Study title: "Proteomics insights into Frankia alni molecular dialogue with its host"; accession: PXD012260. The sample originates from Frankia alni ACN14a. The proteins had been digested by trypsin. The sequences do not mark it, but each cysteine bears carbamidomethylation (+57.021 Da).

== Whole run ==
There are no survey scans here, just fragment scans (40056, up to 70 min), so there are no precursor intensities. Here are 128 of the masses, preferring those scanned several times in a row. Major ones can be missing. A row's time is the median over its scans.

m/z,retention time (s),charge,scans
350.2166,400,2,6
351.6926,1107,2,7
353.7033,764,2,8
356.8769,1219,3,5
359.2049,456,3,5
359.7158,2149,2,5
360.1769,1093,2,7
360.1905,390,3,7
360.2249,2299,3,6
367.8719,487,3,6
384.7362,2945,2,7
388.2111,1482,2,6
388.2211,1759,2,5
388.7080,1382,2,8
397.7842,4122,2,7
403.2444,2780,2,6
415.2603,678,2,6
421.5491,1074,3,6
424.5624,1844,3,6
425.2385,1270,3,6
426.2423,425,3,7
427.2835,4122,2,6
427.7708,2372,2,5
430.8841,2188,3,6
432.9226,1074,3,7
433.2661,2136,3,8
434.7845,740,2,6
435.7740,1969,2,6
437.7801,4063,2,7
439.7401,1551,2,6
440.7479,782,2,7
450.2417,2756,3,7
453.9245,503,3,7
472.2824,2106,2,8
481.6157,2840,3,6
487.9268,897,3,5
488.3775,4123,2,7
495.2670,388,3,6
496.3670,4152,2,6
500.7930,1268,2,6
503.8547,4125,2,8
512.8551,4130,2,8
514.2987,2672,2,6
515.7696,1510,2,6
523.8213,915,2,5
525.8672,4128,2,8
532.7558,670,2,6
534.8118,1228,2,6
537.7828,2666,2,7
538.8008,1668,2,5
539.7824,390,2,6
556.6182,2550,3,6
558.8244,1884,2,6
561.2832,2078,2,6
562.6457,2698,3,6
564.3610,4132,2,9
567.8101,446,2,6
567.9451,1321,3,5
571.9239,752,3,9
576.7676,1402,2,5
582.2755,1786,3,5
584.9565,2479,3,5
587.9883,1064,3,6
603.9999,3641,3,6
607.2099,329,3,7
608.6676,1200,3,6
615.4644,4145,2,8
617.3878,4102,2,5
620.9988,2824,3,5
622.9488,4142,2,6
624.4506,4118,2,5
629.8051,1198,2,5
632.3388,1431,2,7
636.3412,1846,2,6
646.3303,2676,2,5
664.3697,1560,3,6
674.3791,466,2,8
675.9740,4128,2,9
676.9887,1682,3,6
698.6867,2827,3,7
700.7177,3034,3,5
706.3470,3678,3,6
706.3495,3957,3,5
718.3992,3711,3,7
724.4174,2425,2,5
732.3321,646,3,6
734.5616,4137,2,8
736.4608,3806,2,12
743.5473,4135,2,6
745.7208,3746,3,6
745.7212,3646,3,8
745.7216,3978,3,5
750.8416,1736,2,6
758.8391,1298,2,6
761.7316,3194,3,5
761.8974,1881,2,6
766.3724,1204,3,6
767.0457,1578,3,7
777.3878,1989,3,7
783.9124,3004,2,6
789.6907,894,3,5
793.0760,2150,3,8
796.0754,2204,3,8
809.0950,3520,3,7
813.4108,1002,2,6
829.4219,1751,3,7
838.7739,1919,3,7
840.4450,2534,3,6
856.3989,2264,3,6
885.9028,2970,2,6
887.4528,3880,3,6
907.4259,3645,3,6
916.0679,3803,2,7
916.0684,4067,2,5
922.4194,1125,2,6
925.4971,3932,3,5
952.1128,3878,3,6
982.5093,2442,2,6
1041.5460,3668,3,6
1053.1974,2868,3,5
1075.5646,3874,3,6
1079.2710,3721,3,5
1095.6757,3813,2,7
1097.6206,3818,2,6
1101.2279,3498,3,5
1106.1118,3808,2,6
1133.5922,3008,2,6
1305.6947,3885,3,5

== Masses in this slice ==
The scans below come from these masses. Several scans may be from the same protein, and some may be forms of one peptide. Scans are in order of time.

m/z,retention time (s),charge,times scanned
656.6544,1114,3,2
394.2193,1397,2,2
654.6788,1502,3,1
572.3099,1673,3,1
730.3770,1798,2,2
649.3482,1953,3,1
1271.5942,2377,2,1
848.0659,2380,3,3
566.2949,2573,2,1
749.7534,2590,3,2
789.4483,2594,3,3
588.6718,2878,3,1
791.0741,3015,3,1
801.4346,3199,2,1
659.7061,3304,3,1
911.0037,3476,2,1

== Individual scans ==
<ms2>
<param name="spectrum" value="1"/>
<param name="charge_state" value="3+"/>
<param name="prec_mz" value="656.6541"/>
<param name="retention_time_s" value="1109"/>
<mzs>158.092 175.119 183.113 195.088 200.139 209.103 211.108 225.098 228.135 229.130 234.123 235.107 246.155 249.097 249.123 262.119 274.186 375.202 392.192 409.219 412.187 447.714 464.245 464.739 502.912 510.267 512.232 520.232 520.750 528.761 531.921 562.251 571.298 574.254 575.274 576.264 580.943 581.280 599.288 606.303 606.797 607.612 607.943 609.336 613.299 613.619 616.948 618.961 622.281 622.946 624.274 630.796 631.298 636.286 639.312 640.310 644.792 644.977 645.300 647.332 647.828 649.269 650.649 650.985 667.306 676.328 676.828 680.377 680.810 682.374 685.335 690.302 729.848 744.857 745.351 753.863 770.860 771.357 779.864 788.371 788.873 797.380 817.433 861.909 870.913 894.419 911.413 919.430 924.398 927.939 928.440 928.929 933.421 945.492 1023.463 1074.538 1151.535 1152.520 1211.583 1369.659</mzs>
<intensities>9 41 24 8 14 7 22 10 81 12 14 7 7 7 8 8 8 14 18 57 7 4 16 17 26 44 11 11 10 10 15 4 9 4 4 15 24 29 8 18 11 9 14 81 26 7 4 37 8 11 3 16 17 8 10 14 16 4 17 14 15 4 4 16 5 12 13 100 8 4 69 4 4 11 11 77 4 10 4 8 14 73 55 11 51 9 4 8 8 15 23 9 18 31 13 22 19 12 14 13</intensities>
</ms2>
Ion assignments: y1 +R = 175.119 | y2 +A = 246.155 | y3 +Y = 409.219 | y4 +T = 510.267 | y5 +V = 609.336 | y6 +A = 680.377 | y7 +H = 817.433 | y8 +Q = 945.492 | y9 +E = 1074.538 | y10 +H = 1211.583 | y10++ = 606.303 | y12 +GT = 1369.659 | y12++ = 685.335 | y13++ +H = 753.863 | y14++ +S = 797.380 | y14+++ = 531.921 | y15++ +F = 870.913 | y15+++ = 580.943 | y16++ +N = 927.939 | y16+++ = 618.961 | b2 +LN = 228.135 | b3 +F = 375.202 | b5 +SH = 599.288 | b8 +GTH = 894.419 | b8++ = 447.714 | b9 +E = 1023.463 | b9++ = 512.232 | b10 +Q = 1151.535 | b10++ = 576.264 | b11++ +H = 644.792 | b13++ +AV = 729.848 | b15++ +TY = 861.909 | y1-NH3 = 158.092 | y2-NH3 = 229.130 | y3-NH3 = 392.192 | y8-H2O++ = 464.245 | y8-NH3++ = 464.739 | y9-H2O++ = 528.761 | y12-H2O++ = 676.328 | y12-NH3++ = 676.828 | y13-H2O++ = 744.857 | y13-NH3++ = 745.351 | y14-H2O++ = 788.371 | y14-NH3++ = 788.873 | y16-NH3++ = 919.430 | b2-NH3 = 211.108 | b5-H2O = 581.280 | b11-NH3++ = 636.286 | b14-H2O++ = 771.357 | a2 = 200.139 | a5 = 571.298 | p-H2O+++ = 650.649 | p-NH3+++ = 650.985 | int(HG) = 195.088 | int(HA) = 209.103 | int(SH) = 225.098 | int(NF-CO) = 234.123 | int(FS) = 235.107 | int(NF) = 262.119 | y16++ 13C = 928.440
Hits:
1. LNFSHGTHEQHAVTYAR - 0.99

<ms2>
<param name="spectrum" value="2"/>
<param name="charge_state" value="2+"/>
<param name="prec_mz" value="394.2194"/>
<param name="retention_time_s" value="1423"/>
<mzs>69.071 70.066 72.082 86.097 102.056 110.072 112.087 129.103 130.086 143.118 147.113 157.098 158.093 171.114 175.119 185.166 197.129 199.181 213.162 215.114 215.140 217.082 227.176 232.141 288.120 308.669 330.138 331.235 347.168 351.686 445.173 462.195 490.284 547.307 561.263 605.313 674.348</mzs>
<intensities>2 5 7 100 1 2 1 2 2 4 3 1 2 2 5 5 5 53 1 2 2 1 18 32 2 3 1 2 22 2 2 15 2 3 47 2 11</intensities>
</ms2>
Ion assignments: y1 +R = 175.119 | y2 +G = 232.141 | y3 +D = 347.168 | y4 +D = 462.195 | y5 +V = 561.263 | y6 +L = 674.348 | b2 +IL = 227.176 | y1-NH3 = 158.093 | y2-NH3 = 215.114 | y3-NH3 = 330.138 | y4-NH3 = 445.173 | a2 = 199.181 | int(LV-CO) = 185.166 | int(LV) = 213.162 | imm. V = 72.082 | imm. L/I = 86.097 | imm. R-NH3 = 112.087
Hits:
1. ILVDDGR - 0.99

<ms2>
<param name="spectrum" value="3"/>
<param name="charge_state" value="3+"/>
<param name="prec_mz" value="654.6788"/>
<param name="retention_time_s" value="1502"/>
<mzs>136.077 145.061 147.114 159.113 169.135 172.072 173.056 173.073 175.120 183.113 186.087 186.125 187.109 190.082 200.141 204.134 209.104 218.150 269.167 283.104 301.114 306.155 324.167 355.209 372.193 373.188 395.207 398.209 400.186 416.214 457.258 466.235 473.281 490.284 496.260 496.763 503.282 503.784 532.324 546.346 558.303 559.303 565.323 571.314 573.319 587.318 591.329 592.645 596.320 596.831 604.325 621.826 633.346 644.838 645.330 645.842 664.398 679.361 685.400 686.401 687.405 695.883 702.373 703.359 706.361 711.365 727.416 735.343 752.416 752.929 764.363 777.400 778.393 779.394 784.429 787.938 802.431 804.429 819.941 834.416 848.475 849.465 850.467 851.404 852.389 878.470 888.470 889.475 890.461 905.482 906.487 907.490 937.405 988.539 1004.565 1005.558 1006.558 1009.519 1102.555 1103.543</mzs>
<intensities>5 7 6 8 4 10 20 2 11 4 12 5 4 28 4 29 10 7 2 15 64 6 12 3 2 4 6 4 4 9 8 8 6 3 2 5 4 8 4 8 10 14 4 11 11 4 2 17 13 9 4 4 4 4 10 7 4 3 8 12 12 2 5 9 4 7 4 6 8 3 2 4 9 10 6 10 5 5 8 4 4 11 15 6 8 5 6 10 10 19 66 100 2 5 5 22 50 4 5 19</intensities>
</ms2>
Ion assignments: y1 +K = 147.114 | y2 +A = 218.150 | y3 +H = 355.209 | y10++ = 532.324 | y14++ = 784.429 | y15++ +A = 819.941 | y16++ +H = 888.470 | y16+++ = 592.645 | b2 +SV = 187.109 | b3 +H = 324.167 | b4 +A = 395.207 | b13++ = 706.361 | b15++ +PV = 804.429 | y2-H2O = 200.141 | y12-NH3++ = 645.842 | y15-CH4SO++ = 787.938 | b3-H2O = 306.155 | b5-H2O = 490.284 | b6-CH4SO = 591.329 | a2 = 159.113 | p-CH4SO+++ = 633.346
Hits:
1. SVHAIM[Oxidation]DEVGTRVPVHAK - 0.90
Probable co-eluting peptide: RGHTLVSGGGSVSCMGAVAR (3+), giving y1 = 175.120 | b5 = 565.323 | y6 = 604.325 | b6 = 664.398 | y7 = 764.363 | b11 = 1009.519

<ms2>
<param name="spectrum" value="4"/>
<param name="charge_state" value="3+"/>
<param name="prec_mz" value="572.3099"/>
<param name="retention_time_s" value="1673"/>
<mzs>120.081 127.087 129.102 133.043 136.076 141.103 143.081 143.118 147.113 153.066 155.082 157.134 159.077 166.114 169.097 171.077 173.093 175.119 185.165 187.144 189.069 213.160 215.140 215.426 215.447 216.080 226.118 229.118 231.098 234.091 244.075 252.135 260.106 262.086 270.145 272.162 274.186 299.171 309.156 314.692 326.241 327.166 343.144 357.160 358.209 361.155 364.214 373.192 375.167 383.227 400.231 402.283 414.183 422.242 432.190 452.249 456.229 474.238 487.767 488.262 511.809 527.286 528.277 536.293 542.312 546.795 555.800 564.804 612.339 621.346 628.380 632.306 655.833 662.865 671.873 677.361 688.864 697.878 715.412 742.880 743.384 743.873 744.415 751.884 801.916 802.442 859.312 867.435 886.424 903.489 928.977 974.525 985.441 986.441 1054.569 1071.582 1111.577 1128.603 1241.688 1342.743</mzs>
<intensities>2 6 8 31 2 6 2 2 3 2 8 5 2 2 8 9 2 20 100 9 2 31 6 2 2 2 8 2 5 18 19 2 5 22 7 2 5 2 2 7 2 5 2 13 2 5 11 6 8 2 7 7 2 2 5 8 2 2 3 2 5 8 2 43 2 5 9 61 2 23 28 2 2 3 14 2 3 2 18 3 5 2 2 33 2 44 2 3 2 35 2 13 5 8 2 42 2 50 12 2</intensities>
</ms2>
Ion assignments: y1 +R = 175.119 | y2 +V = 274.186 | y3 +K = 402.283 | y5 +PE = 628.380 | y5++ = 314.692 | y6 +S = 715.412 | y6++ = 358.209 | y7 +S = 802.442 | y8 +T = 903.489 | y8++ = 452.249 | y9 +A = 974.525 | y9++ = 487.767 | y10 +P = 1071.582 | y10++ = 536.293 | y11 +G = 1128.603 | y11++ = 564.804 | y12 +L = 1241.688 | y12++ = 621.346 | y13 +T = 1342.743 | y13++ = 671.873 | y14++ +C = 751.884 | b2 +IV = 213.160 | b3 +C = 373.192 | b4 +T = 474.238 | y10-H2O++ = 527.286 | y11-NH3 = 1111.577 | y11-H2O++ = 555.800 | y12-H2O++ = 612.339 | y13-H2O++ = 662.865 | y14-H2O++ = 742.880 | b4-H2O = 456.229 | a2 = 185.165 | int(GP-CO) = 127.087 | int(PA-CO) = 141.103 | int(GP) = 155.082 | int(PA) = 169.097 | int(AT) = 173.093 | int(TL-CO) = 187.144 | int(TL) = 215.140 | int(GPA) = 226.118 | int(CT-CO) = 234.091 | int(CT-H2O) = 244.075 | int(PAT-H2O) = 252.135 | int(VC) = 260.106 | int(CT) = 262.086 | int(PAT) = 270.145 | int(TLG) = 272.162 | int(GPAT) = 327.166 | int(VCT-H2O) = 343.144 | int(CTL-H2O) = 357.160 | int(VCT) = 361.155 | int(CTL) = 375.167 | int(CTLG) = 432.190 | imm. C(cam) = 133.043 | y14-H2O++ 13C = 743.384
Hits:
1. IVCTLGPATSSPEKVR - 0.99

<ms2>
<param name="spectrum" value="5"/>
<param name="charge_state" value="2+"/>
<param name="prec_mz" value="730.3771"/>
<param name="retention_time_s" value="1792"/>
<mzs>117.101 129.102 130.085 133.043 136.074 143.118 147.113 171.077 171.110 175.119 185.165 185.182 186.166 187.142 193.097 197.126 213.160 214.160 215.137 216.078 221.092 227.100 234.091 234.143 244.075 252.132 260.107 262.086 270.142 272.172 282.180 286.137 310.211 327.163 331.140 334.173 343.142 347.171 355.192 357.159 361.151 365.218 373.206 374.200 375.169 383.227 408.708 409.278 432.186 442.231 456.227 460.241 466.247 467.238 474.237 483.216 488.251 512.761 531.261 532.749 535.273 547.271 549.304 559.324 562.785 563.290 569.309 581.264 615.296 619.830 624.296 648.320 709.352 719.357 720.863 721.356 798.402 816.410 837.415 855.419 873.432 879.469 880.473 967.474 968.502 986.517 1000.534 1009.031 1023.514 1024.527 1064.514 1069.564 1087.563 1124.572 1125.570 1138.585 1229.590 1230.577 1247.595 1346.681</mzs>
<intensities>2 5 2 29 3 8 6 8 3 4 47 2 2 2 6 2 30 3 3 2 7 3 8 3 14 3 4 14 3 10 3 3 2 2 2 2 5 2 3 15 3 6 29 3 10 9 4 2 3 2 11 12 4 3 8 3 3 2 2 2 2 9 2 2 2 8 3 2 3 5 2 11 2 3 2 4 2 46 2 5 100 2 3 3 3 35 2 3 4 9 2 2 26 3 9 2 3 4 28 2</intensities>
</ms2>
Against scan 4, this peptide measures about 255.17 Da lighter. The peaks in common include scan 4's b2 and b4. Moved by the same mass: scan 4's y3 to 147.113 (y1 here), y5 to 373.206 (y3 here), y6 to 460.241 (y4 here), y7 to 547.271 (y5 here), y8 to 648.320 (y6 here).
Ion assignments: y1 +K = 147.113 | y3 +PE = 373.206 | y4 +S = 460.241 | y5 +S = 547.271 | y6 +T = 648.320 | y7 +A = 719.357 | y8 +P = 816.410 | y8++ = 408.708 | y9 +G = 873.432 | y10 +L = 986.517 | y12 +CT = 1247.595 | y12++ = 624.296 | b2 +IV = 213.160 | b4 +CT = 474.237 | y1-H2O = 129.102 | y1-NH3 = 130.085 | y4-H2O = 442.231 | y8-H2O = 798.402 | y9-H2O = 855.419 | y10-H2O = 968.502 | y12-H2O = 1229.590 | y12-NH3 = 1230.577 | y12-H2O++ = 615.296 | b4-H2O = 456.227 | b5-H2O = 569.309 | a2 = 185.165 | int(CT-CO) = 234.091 | int(CT-H2O) = 244.075 | int(VC) = 260.107 | int(CT) = 262.086 | int(CTL-H2O) = 357.159 | int(CTL) = 375.169 | imm. C(cam) = 133.043 | a2 13C = 186.166
Hits:
1. IVCTLGPATSSPEK - 0.99

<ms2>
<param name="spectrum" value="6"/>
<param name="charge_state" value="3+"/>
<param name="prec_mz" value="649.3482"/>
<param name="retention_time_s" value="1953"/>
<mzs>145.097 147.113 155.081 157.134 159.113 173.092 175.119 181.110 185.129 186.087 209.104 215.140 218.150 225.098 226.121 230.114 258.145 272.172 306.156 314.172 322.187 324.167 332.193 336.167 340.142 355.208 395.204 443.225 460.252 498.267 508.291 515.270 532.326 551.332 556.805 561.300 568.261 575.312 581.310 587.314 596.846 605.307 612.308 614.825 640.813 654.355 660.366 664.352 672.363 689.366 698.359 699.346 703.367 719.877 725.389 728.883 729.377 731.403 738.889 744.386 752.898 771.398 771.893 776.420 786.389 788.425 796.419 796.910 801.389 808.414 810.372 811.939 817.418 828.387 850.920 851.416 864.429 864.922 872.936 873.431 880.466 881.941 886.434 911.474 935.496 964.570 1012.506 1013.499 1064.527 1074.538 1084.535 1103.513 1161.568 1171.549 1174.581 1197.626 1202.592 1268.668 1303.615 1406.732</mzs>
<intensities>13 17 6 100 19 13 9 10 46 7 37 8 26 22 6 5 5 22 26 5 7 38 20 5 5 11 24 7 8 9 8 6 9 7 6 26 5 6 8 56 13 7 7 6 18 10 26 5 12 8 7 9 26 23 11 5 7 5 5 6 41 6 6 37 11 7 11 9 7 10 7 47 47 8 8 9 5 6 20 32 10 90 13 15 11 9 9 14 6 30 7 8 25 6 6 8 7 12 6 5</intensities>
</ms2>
Compared with scan 3, the neutral mass is about 15.99 Da lighter. Recurring here: scan 3's b3, b4, y1, y2, y3 and y10++. Moved by the same mass, divided by the ion's charge: that scan's b13++ to 698.359, b15++ to 796.419, y14++ to 776.420, y15++ to 811.939, y16++ to 880.466.
Ion assignments: y1 +K = 147.113 | y2 +A = 218.150 | y3 +H = 355.208 | y5 +PV = 551.332 | y9 = 964.570 | y10++ +V = 532.326 | y11++ +E = 596.846 | y12++ +D = 654.355 | y13++ +M = 719.877 | y14++ +I = 776.420 | y15++ +A = 811.939 | y16++ +H = 880.466 | y16+++ = 587.314 | b3 +SVH = 324.167 | b4 +A = 395.204 | b5 +I = 508.291 | b13++ = 698.359 | b15++ +PV = 796.419 | b3-H2O = 306.156 | a2 = 159.113 | int(VGT) = 258.145 | int(HAI) = 322.187
Hits:
1. SVHAIMDEVGTRVPVHAK - 0.99
Probable co-eluting peptide: ALEEGQRVEFQVTQGQK (3+), giving b2 = 185.129 | b3 = 314.172 | y3 = 332.193 | y4 = 460.252 | y5 = 561.300 | y6 = 660.366 | y7 = 788.425 | y8 = 935.496 | b9 = 1012.506

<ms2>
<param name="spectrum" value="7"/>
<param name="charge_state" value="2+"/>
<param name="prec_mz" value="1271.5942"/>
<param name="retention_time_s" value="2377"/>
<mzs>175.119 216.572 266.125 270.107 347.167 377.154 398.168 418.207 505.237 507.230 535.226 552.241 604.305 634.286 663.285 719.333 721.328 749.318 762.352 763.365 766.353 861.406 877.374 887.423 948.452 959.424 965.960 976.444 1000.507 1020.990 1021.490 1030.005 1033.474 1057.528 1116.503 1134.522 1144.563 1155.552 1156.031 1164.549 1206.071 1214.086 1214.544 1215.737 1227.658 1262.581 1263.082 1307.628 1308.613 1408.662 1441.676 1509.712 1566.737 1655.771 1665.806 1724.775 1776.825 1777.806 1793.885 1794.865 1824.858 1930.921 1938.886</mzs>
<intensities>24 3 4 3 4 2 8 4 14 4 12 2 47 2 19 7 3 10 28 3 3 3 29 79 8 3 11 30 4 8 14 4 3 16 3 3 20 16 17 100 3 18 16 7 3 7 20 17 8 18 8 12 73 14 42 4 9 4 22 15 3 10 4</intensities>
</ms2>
Ion assignments: y1 +R = 175.119 | y3 +GD = 347.167 | y4 +A = 418.207 | y5 +S = 505.237 | y6 +V = 604.305 | y7 +D = 719.333 | y9 +PA = 887.423 | y10 +L = 1000.507 | y11 +G = 1057.528 | y12 +S = 1144.563 | y13 +Y = 1307.628 | y14 +T = 1408.662 | y15 +T = 1509.712 | y16 +G = 1566.737 | y17 +V = 1665.806 | y18 +Q = 1793.885 | y19 +H = 1930.921 | y19++ = 965.960 | y20++ +Q = 1030.005 | y23++ +PGD = 1164.549 | y24++ +V = 1214.086 | b7 = 749.318 | b8 +Q = 877.374 | b9 +V = 976.444 | b10 +G = 1033.474 | b11 +T = 1134.522 | b16 = 1655.771 | b19 +PAD = 1938.886 | y18-NH3 = 1776.825 | y20-H2O++ = 1020.990 | y20-NH3++ = 1021.490 | y23-H2O++ = 1155.552 | y23-NH3++ = 1156.031 | b9-NH3 = 959.424 | b11-H2O = 1116.503 | a7 = 721.328 | a9 = 948.452 | p-H2O++ = 1262.581 | p-NH3++ = 1263.082 | int(QH) = 266.125 | int(PGD) = 270.107 | int(PGDQ) = 398.168 | int(PGDQH) = 535.226 | int(PGDQHQ) = 663.285
Hits:
1. DVPGDQHQVGTTYSGLPADVSAGDR - 0.99

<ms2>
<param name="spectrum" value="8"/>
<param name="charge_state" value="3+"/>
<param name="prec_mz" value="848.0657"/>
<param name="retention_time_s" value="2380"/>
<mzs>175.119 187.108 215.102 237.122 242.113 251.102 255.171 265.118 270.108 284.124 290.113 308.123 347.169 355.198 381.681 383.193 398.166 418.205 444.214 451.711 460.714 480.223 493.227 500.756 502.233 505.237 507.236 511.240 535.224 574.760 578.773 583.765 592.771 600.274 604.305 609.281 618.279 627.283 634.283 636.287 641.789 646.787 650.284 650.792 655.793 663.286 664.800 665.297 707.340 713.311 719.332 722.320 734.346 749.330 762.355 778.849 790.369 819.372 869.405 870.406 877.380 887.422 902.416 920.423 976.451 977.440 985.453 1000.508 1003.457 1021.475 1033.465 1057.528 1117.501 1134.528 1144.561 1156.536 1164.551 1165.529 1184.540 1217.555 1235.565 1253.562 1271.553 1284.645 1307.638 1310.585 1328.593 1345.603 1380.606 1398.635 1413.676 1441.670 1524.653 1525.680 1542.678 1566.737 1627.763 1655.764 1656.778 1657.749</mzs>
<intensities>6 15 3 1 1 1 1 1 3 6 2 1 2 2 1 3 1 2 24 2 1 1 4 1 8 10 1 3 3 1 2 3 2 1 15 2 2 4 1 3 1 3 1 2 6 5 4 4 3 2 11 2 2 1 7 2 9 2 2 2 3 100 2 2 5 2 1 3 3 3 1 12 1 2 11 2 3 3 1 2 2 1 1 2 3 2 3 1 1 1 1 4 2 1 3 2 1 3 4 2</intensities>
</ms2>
Same neutral mass as scan 7, at another charge and at about the same time. Recurring here: that scan's y6, y7, y9, y10, y11, y12, y16 and y23++.
Ion assignments: y1 +R = 175.119 | y3 +GD = 347.169 | y4 +A = 418.205 | y5 +S = 505.237 | y6 +V = 604.305 | y7 +D = 719.332 | y8 +A = 790.369 | y9 +P = 887.422 | y9++ = 444.214 | y10 +L = 1000.508 | y10++ = 500.756 | y11 +G = 1057.528 | y12 +S = 1144.561 | y16 = 1566.737 | y23++ = 1164.551 | b2 +DV = 215.102 | b7 = 749.330 | b8 +Q = 877.380 | b9 +V = 976.451 | b10 +G = 1033.465 | b11 +T = 1134.528 | b12 +T = 1235.565 | b12++ = 618.279 | b13 +Y = 1398.635 | b15 +SG = 1542.678 | b16 +L = 1655.764 | b24++ = 1184.540 | y9-H2O = 869.405 | y20-NH3++ = 1021.475 | b11-NH3 = 1117.501 | b12-H2O = 1217.555 | b12-H2O++ = 609.281 | b13-H2O = 1380.606 | a2 = 187.108 | a16 = 1627.763 | int(TY-CO) = 237.122 | int(YS) = 251.102 | int(TY) = 265.118 | int(PGD) = 270.108 | int(PAD) = 284.124 | int(YSG-H2O) = 290.113 | int(YSG) = 308.123 | int(SGLP) = 355.198 | int(PADV) = 383.193 | int(PGDQ) = 398.166 | int(PGDQH) = 535.224 | int(PGDQHQ) = 663.286 | b16 13C = 1656.778
Hits:
1. DVPGDQHQVGTTYSGLPADVSAGDR - 0.99

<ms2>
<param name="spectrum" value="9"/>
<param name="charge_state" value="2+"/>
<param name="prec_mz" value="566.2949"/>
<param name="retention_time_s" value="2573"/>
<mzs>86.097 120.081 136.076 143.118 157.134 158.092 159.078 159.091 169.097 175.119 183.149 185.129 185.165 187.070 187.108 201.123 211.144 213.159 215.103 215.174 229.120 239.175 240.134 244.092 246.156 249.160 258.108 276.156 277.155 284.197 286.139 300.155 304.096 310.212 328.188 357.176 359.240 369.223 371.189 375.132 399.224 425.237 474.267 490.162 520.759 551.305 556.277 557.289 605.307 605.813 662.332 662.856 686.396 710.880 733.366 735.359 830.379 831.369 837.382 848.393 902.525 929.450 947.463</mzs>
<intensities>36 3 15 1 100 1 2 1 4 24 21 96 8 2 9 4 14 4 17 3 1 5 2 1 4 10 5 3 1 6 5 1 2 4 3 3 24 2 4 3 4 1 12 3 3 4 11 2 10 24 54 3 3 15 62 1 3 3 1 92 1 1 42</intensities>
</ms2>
Ion assignments: y1 +R = 175.119 | y2 +A = 246.156 | y3 +I = 359.240 | y4 +D = 474.267 | y5 +M = 605.307 | y6 +G = 662.332 | y7 +A = 733.366 | y8 +D = 848.393 | y9 +V = 947.463 | b2 +AL = 185.129 | b3 +V = 284.197 | b4 +D = 399.224 | y1-NH3 = 158.092 | y8-H2O = 830.379 | y8-NH3 = 831.369 | y9-H2O = 929.450 | a2 = 157.134 | p-H2O++ = 557.289 | int(DA-CO) = 159.078 | int(LV-CO) = 185.165 | int(DA) = 187.070 | int(VD-CO) = 187.108 | int(DI-CO) = 201.123 | int(LV) = 213.159 | int(VD) = 215.103 | int(DI) = 229.120 | int(DAG) = 244.092 | int(VDA) = 286.139 | int(DIA) = 300.155 | int(GMD) = 304.096 | int(LVD) = 328.188 | int(DAGM) = 375.132 | imm. L/I = 86.097
Hits:
1. ALVDAGMDIAR - 0.99

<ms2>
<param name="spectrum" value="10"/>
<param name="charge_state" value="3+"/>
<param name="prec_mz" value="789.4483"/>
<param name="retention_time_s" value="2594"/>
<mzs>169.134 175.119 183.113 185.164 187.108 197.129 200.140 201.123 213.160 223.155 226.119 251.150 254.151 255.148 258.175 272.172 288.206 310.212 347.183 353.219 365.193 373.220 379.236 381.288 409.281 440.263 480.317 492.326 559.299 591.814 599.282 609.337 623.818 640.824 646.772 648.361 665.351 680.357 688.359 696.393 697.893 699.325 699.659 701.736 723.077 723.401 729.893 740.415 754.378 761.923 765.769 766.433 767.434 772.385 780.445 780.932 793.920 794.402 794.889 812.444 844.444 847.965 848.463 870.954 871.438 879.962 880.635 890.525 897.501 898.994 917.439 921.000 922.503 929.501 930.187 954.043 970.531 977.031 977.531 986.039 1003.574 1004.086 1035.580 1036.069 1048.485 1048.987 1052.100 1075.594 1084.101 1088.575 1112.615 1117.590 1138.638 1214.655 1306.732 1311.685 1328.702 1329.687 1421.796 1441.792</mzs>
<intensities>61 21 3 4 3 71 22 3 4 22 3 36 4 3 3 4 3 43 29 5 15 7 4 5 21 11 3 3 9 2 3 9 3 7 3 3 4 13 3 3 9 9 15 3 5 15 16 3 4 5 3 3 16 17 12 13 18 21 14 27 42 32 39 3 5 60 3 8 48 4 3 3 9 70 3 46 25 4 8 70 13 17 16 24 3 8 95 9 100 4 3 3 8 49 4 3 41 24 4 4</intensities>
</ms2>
Ion assignments: y1 +R = 175.119 | y3 +PT = 373.220 | y10 = 1117.590 | y10++ = 559.299 | y11++ +E = 623.818 | y12++ +L = 680.357 | y13++ +V = 729.893 | y14++ +Q = 793.920 | y15++ +T = 844.444 | y16++ +A = 879.962 | y17++ +V = 929.501 | y18++ +I = 986.039 | y19++ +V = 1035.580 | y20++ +P = 1084.101 | y21+++ +K = 765.769 | b2 +AK = 200.140 | y7-H2O = 766.433 | y11-CH4SO++ = 591.814 | y12-CH4SO++ = 648.361 | y13-CH4SO++ = 697.893 | y14-CH4SO++ = 761.923 | y15-CH4SO++ = 812.444 | y16-CH4SO++ = 847.965 | y16-H2O++ = 870.954 | y17-CH4SO++ = 897.501 | y18-CH4SO++ = 954.043 | y18-H2O++ = 977.031 | y18-NH3++ = 977.531 | y19-CH4SO++ = 1003.574 | y20-CH4SO++ = 1052.100 | y20-NH3++ = 1075.594 | b2-NH3 = 183.113 | b4-NH3 = 379.236 | int(PVI) = 310.212 | int(PVIV) = 409.281 | int(PVIVA) = 480.317 | y16-CH4SO++ 13C = 848.463
Hits:
1. AKPVIVATQVLESM[Oxidation]VSAPRPTR - 0.99
Probable co-eluting peptide: HLNPFPANTGEILR (2+), giving b2 = 251.150 | y2 = 288.206 | b3 = 365.193 | y9 = 970.531 | y11 = 1214.655 | y12 = 1328.702

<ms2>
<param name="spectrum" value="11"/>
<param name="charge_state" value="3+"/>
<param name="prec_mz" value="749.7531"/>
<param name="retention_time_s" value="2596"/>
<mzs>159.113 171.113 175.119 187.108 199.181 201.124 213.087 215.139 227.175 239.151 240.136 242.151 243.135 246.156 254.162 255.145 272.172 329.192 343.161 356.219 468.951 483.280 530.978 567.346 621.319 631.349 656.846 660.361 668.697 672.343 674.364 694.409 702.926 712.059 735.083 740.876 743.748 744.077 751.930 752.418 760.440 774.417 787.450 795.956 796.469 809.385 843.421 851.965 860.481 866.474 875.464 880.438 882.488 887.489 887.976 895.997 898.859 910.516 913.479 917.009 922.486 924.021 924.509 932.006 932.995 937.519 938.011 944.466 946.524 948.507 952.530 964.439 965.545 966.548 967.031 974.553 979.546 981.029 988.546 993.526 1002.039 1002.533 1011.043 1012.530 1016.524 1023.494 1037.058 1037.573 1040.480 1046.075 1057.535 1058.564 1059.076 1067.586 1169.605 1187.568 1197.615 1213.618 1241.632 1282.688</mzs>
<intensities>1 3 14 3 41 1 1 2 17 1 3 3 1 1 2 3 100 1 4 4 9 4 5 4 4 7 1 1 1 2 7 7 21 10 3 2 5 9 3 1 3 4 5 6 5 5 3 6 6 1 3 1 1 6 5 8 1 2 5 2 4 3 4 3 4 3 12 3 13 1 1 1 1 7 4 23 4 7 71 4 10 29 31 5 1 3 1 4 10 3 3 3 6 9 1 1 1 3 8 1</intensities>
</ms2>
Ion assignments: y1 +R = 175.119 | y2 +P = 272.172 | y8 = 965.545 | y8++ = 483.280 | y12++ = 702.926 | y13++ +D = 760.440 | y14++ +A = 795.956 | y15++ +E = 860.481 | y16++ +A = 895.997 | y17++ +T = 946.524 | y17+++ = 631.349 | y18++ +E = 1011.043 | y18+++ = 674.364 | y19++ +I = 1067.586 | y19+++ = 712.059 | b2 +II = 227.175 | b3 +E = 356.219 | b11 = 1169.605 | b12 +I = 1282.688 | b17++ = 924.021 | b18++ +E = 988.546 | y2-H2O = 254.162 | y2-NH3 = 255.145 | y12-NH3++ = 694.409 | y13-NH3++ = 751.930 | y14-NH3++ = 787.450 | y15-NH3++ = 851.965 | y16-NH3++ = 887.489 | y17-H2O++ = 937.519 | y17-NH3++ = 938.011 | y18-H2O++ = 1002.039 | y18-NH3++ = 1002.533 | y19-NH3++ = 1059.076 | b18-H2O++ = 979.546 | a2 = 199.181 | p-H2O+++ = 743.748 | p-NH3+++ = 744.077 | int(LG) = 171.113 | int(IE-CO) = 215.139 | int(IE) = 243.135
Hits:
1. IIETAEADLGRIPPLRTEPR - 0.99

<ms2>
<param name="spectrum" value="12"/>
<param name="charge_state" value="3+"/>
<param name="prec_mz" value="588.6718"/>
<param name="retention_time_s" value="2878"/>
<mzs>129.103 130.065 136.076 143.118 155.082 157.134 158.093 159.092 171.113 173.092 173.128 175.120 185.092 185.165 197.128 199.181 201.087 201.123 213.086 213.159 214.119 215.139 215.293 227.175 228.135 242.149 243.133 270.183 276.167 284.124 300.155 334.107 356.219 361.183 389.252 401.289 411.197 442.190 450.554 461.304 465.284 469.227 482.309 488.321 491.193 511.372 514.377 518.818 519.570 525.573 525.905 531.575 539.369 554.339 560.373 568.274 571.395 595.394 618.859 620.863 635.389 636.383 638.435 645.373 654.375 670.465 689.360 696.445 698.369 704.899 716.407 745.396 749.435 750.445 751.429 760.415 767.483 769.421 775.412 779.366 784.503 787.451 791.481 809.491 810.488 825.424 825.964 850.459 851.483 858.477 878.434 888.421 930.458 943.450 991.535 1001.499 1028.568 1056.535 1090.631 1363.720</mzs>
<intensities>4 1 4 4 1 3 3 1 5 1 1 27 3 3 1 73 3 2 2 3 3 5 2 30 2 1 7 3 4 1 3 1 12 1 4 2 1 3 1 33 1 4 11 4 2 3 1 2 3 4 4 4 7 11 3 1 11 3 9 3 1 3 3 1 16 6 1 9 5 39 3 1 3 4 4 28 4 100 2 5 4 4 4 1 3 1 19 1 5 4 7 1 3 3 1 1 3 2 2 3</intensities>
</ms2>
Against scan 11, this peptide measures about 483.24 Da lighter. Recurring here: scan 11's b2, b3 and y1. Moved by the same mass, divided by the ion's charge: that scan's y8 to 482.309 (y4 here), y12++ to 461.304 (y8++ here), y13++ to 518.818 (y9++ here), y14++ to 554.339 (y10++ here), y15++ to 618.859 (y11++ here).
Ion assignments: y1 +R = 175.120 | y4 +PPL = 482.309 | y5 +I = 595.394 | y8++ +LGR = 461.304 | y9++ +D = 518.818 | y10++ +A = 554.339 | y11++ +E = 618.859 | y12++ +A = 654.375 | y13++ +T = 704.899 | y14++ +E = 769.421 | y15++ +I = 825.964 | b2 +II = 227.175 | b3 +E = 356.219 | y1-NH3 = 158.093 | y4-NH3 = 465.284 | y10-NH3 = 1090.631 | y12-H2O++ = 645.373 | y14-H2O++ = 760.415 | a2 = 199.181 | int(LG-CO) = 143.118 | int(TA-H2O) = 155.082 | int(LG) = 171.113 | int(TA) = 173.092 | int(AE) = 201.087 | int(IE-CO) = 215.139 | int(IE) = 243.133 | int(ADL) = 300.155
Hits:
1. IIETAEADLGRIPPLR - 0.99
Probable co-eluting peptide: RVLGIVNGTTNFVLTR (3+), giving y2 = 276.167 | y3 = 389.252 | y4 = 488.321 | b5 = 539.369 | y5 = 635.389 | b6 = 638.435 | y6 = 749.435

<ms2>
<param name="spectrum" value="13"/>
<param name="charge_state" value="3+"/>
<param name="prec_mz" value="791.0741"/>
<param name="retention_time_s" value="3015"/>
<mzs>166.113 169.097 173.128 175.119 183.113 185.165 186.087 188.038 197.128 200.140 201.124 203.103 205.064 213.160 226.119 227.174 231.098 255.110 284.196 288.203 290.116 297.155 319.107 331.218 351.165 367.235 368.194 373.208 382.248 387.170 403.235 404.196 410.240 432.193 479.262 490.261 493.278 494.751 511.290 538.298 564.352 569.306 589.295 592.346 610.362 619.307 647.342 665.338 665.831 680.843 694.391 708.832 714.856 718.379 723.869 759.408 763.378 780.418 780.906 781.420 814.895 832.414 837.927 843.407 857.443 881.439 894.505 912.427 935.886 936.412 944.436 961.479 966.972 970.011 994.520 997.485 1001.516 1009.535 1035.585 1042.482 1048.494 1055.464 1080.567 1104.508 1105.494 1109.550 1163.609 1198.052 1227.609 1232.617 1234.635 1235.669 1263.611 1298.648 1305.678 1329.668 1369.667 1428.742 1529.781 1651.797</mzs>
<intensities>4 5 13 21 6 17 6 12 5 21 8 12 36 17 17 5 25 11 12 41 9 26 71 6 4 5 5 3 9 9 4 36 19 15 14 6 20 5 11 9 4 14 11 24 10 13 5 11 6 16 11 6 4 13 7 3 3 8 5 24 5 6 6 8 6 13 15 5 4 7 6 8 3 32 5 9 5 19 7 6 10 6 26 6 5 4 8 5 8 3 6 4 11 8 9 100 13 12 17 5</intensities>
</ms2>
Ion assignments: y1 +R = 175.119 | y2 +L = 288.203 | y3 +D = 403.235 | y5 +AD = 589.295 | y7 +KD = 832.414 | y9 +SE = 1048.494 | y11 +AL = 1232.617 | y12 +P = 1329.668 | y12++ = 665.338 | y13 +V = 1428.742 | y14 +T = 1529.781 | y19++ = 970.011 | b2 +GM[Oxidation] = 205.064 | b3 +N = 319.107 | b4 +I = 432.193 | y8-NH3 = 944.436 | b3-CH4SO = 255.110 | b4-CH4SO = 368.194 | b14-NH3 = 1305.678 | a4 = 404.196 | int(PGA) = 226.119 | int(PGAA) = 297.155 | int(PGAAL) = 410.240 | int(PGAALT) = 511.290
Hits:
1. GM[Oxidation]NIPGAALTVPALSEKDADDLR selected as M+1 - 0.99

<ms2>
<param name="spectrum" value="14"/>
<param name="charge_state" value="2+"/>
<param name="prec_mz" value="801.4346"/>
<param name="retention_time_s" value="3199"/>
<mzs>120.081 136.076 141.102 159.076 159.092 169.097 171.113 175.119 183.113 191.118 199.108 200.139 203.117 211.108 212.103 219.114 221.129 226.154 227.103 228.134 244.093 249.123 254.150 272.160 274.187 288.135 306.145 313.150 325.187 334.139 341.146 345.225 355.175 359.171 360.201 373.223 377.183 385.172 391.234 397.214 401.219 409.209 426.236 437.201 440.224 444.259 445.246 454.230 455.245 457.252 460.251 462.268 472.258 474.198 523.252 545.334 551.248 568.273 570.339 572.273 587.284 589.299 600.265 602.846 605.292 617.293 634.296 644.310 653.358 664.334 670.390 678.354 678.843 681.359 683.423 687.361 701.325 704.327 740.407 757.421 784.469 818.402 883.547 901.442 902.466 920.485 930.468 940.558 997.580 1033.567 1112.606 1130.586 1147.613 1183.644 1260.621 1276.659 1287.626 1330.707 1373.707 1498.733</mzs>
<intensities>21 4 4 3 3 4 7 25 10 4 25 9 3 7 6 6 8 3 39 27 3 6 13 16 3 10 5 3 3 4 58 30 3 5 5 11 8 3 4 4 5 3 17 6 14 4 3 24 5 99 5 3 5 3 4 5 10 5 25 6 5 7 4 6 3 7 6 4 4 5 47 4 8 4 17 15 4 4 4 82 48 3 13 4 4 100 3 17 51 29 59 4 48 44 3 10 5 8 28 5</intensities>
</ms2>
Ion assignments: y1 +R = 175.119 | y3 +GQ = 360.201 | y4 +P = 457.252 | y5 +L = 570.339 | y6 +L = 683.423 | y7 +T = 784.469 | y8 +V = 883.547 | y9 +G = 940.558 | y10 +G = 997.580 | y11 +D = 1112.606 | y12 +A = 1183.644 | y13 +F = 1330.707 | b2 +LG = 171.113 | b3 +T = 272.160 | b6 +FAD = 605.292 | b9 +GGV = 818.402 | y4-NH3 = 440.224 | y9-NH3++ = 462.268 | b3-H2O = 254.150 | b4-H2O = 401.219 | b5-H2O = 472.258 | b6-H2O = 587.284 | b7-H2O = 644.310 | b8-H2O = 701.325 | b10-H2O = 901.442 | int(ADG) = 244.093 | int(GTF-H2O) = 288.135 | int(GTF) = 306.145 | int(FAD) = 334.139 | int(GTFA) = 377.183 | imm. F = 120.081
Hits:
1. LGTFADGGVTLLPGQR - 0.99
Probable co-eluting peptide: INPENLYSPLDAVR (2+), giving b2 = 228.134 | y2 = 274.187 | b3 = 325.187 | y3 = 345.225 | b4 = 454.230 | y4 = 460.251 | b5 = 568.273 | y6 = 670.390 | b6 = 681.359 | y7 = 757.421 | y8 = 920.485 | y9 = 1033.567 | y10 = 1147.613 | y11 = 1276.659 | y12 = 1373.707

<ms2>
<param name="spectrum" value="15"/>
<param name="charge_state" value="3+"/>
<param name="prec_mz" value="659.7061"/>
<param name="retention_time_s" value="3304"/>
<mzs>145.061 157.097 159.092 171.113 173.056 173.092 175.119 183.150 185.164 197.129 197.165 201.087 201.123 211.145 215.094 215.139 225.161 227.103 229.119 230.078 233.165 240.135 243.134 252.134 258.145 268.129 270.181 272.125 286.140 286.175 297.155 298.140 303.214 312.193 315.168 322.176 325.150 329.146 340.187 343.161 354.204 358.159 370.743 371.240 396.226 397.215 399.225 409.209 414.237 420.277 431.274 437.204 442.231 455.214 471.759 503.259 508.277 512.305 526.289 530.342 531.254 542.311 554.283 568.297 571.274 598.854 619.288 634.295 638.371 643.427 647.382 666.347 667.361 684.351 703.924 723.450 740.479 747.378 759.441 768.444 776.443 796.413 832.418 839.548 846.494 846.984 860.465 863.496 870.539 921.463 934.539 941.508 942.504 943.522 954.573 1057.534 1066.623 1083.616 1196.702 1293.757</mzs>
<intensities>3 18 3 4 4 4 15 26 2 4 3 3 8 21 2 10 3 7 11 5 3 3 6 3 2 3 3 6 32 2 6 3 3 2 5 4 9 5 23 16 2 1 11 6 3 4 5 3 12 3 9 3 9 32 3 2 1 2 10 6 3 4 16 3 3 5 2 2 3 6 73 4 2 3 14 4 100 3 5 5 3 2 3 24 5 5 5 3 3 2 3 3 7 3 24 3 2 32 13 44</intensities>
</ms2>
Ion assignments: y1 +R = 175.119 | y2 +K = 303.214 | y3 +Q = 431.274 | y4 +V = 530.342 | y5 +L = 643.427 | y6 +P = 740.479 | y6++ = 370.743 | y7 +V = 839.548 | y7++ = 420.277 | y8 +D = 954.573 | y9 +E = 1083.616 | y9++ = 542.311 | y10 +L = 1196.702 | y10++ = 598.854 | y11 +P = 1293.757 | y11++ = 647.382 | y12++ +L = 703.924 | y13++ +E = 768.444 | y15++ +GV = 846.494 | b2 +GD = 173.056 | b3 +L = 286.140 | b4 +G = 343.161 | b5 +V = 442.231 | b6 +E = 571.274 | b7 +L = 684.351 | y6-NH3 = 723.450 | y11-H2O++ = 638.371 | y13-H2O++ = 759.441 | b3-H2O = 268.129 | b4-H2O = 325.150 | b7-H2O = 666.347 | a2 = 145.061 | a3 = 258.145 | a4 = 315.168 | a5 = 414.237 | int(GV) = 157.097 | int(LG) = 171.113 | int(LP-CO) = 183.150 | int(VP) = 197.129 | int(DL-CO) = 201.123 | int(LP) = 211.145 | int(EL-CO) = 215.139 | int(DL) = 229.119 | int(EL) = 243.134 | int(LGV) = 270.181 | int(ELP-H2O) = 322.176 | int(ELP) = 340.187 | int(LED) = 358.159 | int(LGVE) = 399.225 | int(PLED) = 455.214 | int(PLEDV) = 554.283
Hits:
1. GDLGVELPLEDVPLVQKR - 0.99

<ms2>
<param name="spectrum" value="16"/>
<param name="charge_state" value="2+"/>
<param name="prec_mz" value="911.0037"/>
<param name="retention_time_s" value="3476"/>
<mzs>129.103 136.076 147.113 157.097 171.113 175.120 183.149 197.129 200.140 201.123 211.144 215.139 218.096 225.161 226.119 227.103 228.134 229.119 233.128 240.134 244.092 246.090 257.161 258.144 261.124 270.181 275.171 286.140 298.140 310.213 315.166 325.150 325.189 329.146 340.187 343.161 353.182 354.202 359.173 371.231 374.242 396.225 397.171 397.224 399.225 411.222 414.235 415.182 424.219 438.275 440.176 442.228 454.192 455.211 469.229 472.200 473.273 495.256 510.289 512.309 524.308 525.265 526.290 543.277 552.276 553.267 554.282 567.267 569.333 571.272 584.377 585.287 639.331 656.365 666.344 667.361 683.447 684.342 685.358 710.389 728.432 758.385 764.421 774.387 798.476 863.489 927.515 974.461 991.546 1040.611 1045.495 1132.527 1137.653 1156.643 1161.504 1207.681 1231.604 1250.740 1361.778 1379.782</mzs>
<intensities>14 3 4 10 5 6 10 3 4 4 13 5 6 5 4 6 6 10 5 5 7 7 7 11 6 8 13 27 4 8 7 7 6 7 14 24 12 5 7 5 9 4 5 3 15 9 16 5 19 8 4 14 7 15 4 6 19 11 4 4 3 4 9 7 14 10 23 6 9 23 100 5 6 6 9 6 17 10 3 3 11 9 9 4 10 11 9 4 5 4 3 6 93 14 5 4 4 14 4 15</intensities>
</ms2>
Compared with scan 15, the neutral mass is about 156.10 Da lighter. The peaks in common include that scan's b3, b4, b5 and b6. Shifted by that mass: that scan's y2 to 147.113 (y1 here), y3 to 275.171 (y2 here), y4 to 374.242 (y3 here), y6 to 584.377 (y5 here), y7 to 683.447 (y6 here).
Ion assignments: y1 +K = 147.113 | y2 +Q = 275.171 | y3 +V = 374.242 | y5 +PL = 584.377 | y6 +V = 683.447 | y7 +D = 798.476 | y8 +E = 927.515 | y9 +L = 1040.611 | y10 +P = 1137.653 | y10++ = 569.333 | y11 +L = 1250.740 | y12 +E = 1379.782 | b3 +GDL = 286.140 | b4 +G = 343.161 | b5 +V = 442.228 | b6 +E = 571.272 | y1-H2O = 129.103 | y2-H2O = 257.161 | y12-H2O = 1361.778 | b4-H2O = 325.150 | b5-H2O = 424.219 | b6-H2O = 553.267 | b7-H2O = 666.344 | a3 = 258.144 | a4 = 315.166 | a5 = 414.235 | a6 = 543.277 | int(GV) = 157.097 | int(LG) = 171.113 | int(LP-CO) = 183.149 | int(VP) = 197.129 | int(VQ-CO) = 200.140 | int(DL-CO) = 201.123 | int(LP) = 211.144 | int(VQ) = 228.134 | int(DL) = 229.119 | int(LGV) = 270.181 | int(VPL) = 310.213 | int(ELP) = 340.187 | int(LGVE) = 399.225 | int(PLVQ) = 438.275 | int(PLED) = 455.211 | int(PLEDV) = 554.282
Hits:
1. GDLGVELPLEDVPLVQK - 0.99
Probable co-eluting peptide: NMITGAAQMDGAILVVSATDGPM[Oxidation]PQTK (3+), giving b2 = 246.090 | b3 = 359.173 | y4 = 473.273 | y7 = 774.387 | b12 = 1161.504

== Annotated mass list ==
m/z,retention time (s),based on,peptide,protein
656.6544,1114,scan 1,LNFSHGTHEQHAVTYAR,pykA
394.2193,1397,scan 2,ILVDDGR,pykA
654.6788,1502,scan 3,SVHAIM[Oxidation]DEVGTRVPVHAK,pykA
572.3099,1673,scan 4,IVCTLGPATSSPEKVR,pykA
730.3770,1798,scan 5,IVCTLGPATSSPEK,pykA
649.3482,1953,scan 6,SVHAIMDEVGTRVPVHAK,pykA
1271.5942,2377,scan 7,DVPGDQHQVGTTYSGLPADVSAGDR,pykA
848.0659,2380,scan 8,DVPGDQHQVGTTYSGLPADVSAGDR,pykA
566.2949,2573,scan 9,ALVDAGMDIAR,pykA
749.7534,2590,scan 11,IIETAEADLGRIPPLRTEPR,pykA
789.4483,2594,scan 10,AKPVIVATQVLESM[Oxidation]VSAPRPTR,pykA
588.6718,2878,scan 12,IIETAEADLGRIPPLR,pykA
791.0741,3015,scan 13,GM[Oxidation]NIPGAALTVPALSEKDADDLR selected as M+1,pykA
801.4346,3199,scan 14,LGTFADGGVTLLPGQR,pykA
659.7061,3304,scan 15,GDLGVELPLEDVPLVQKR,pykA
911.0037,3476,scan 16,GDLGVELPLEDVPLVQK,pykA

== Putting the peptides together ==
- Scans 1, 2, 3, 4, 5, 6, 7, 8, 9, 10, 11, 12, 13, 14, 15 and 16: 14 peptides of Pyruvate kinase (pykA, Q0RH54). These scans cover residues 9-52, 77-92, 99-130, 158-180, 203-220, 245-262, 271-292 and 331-350 of its 473 residues.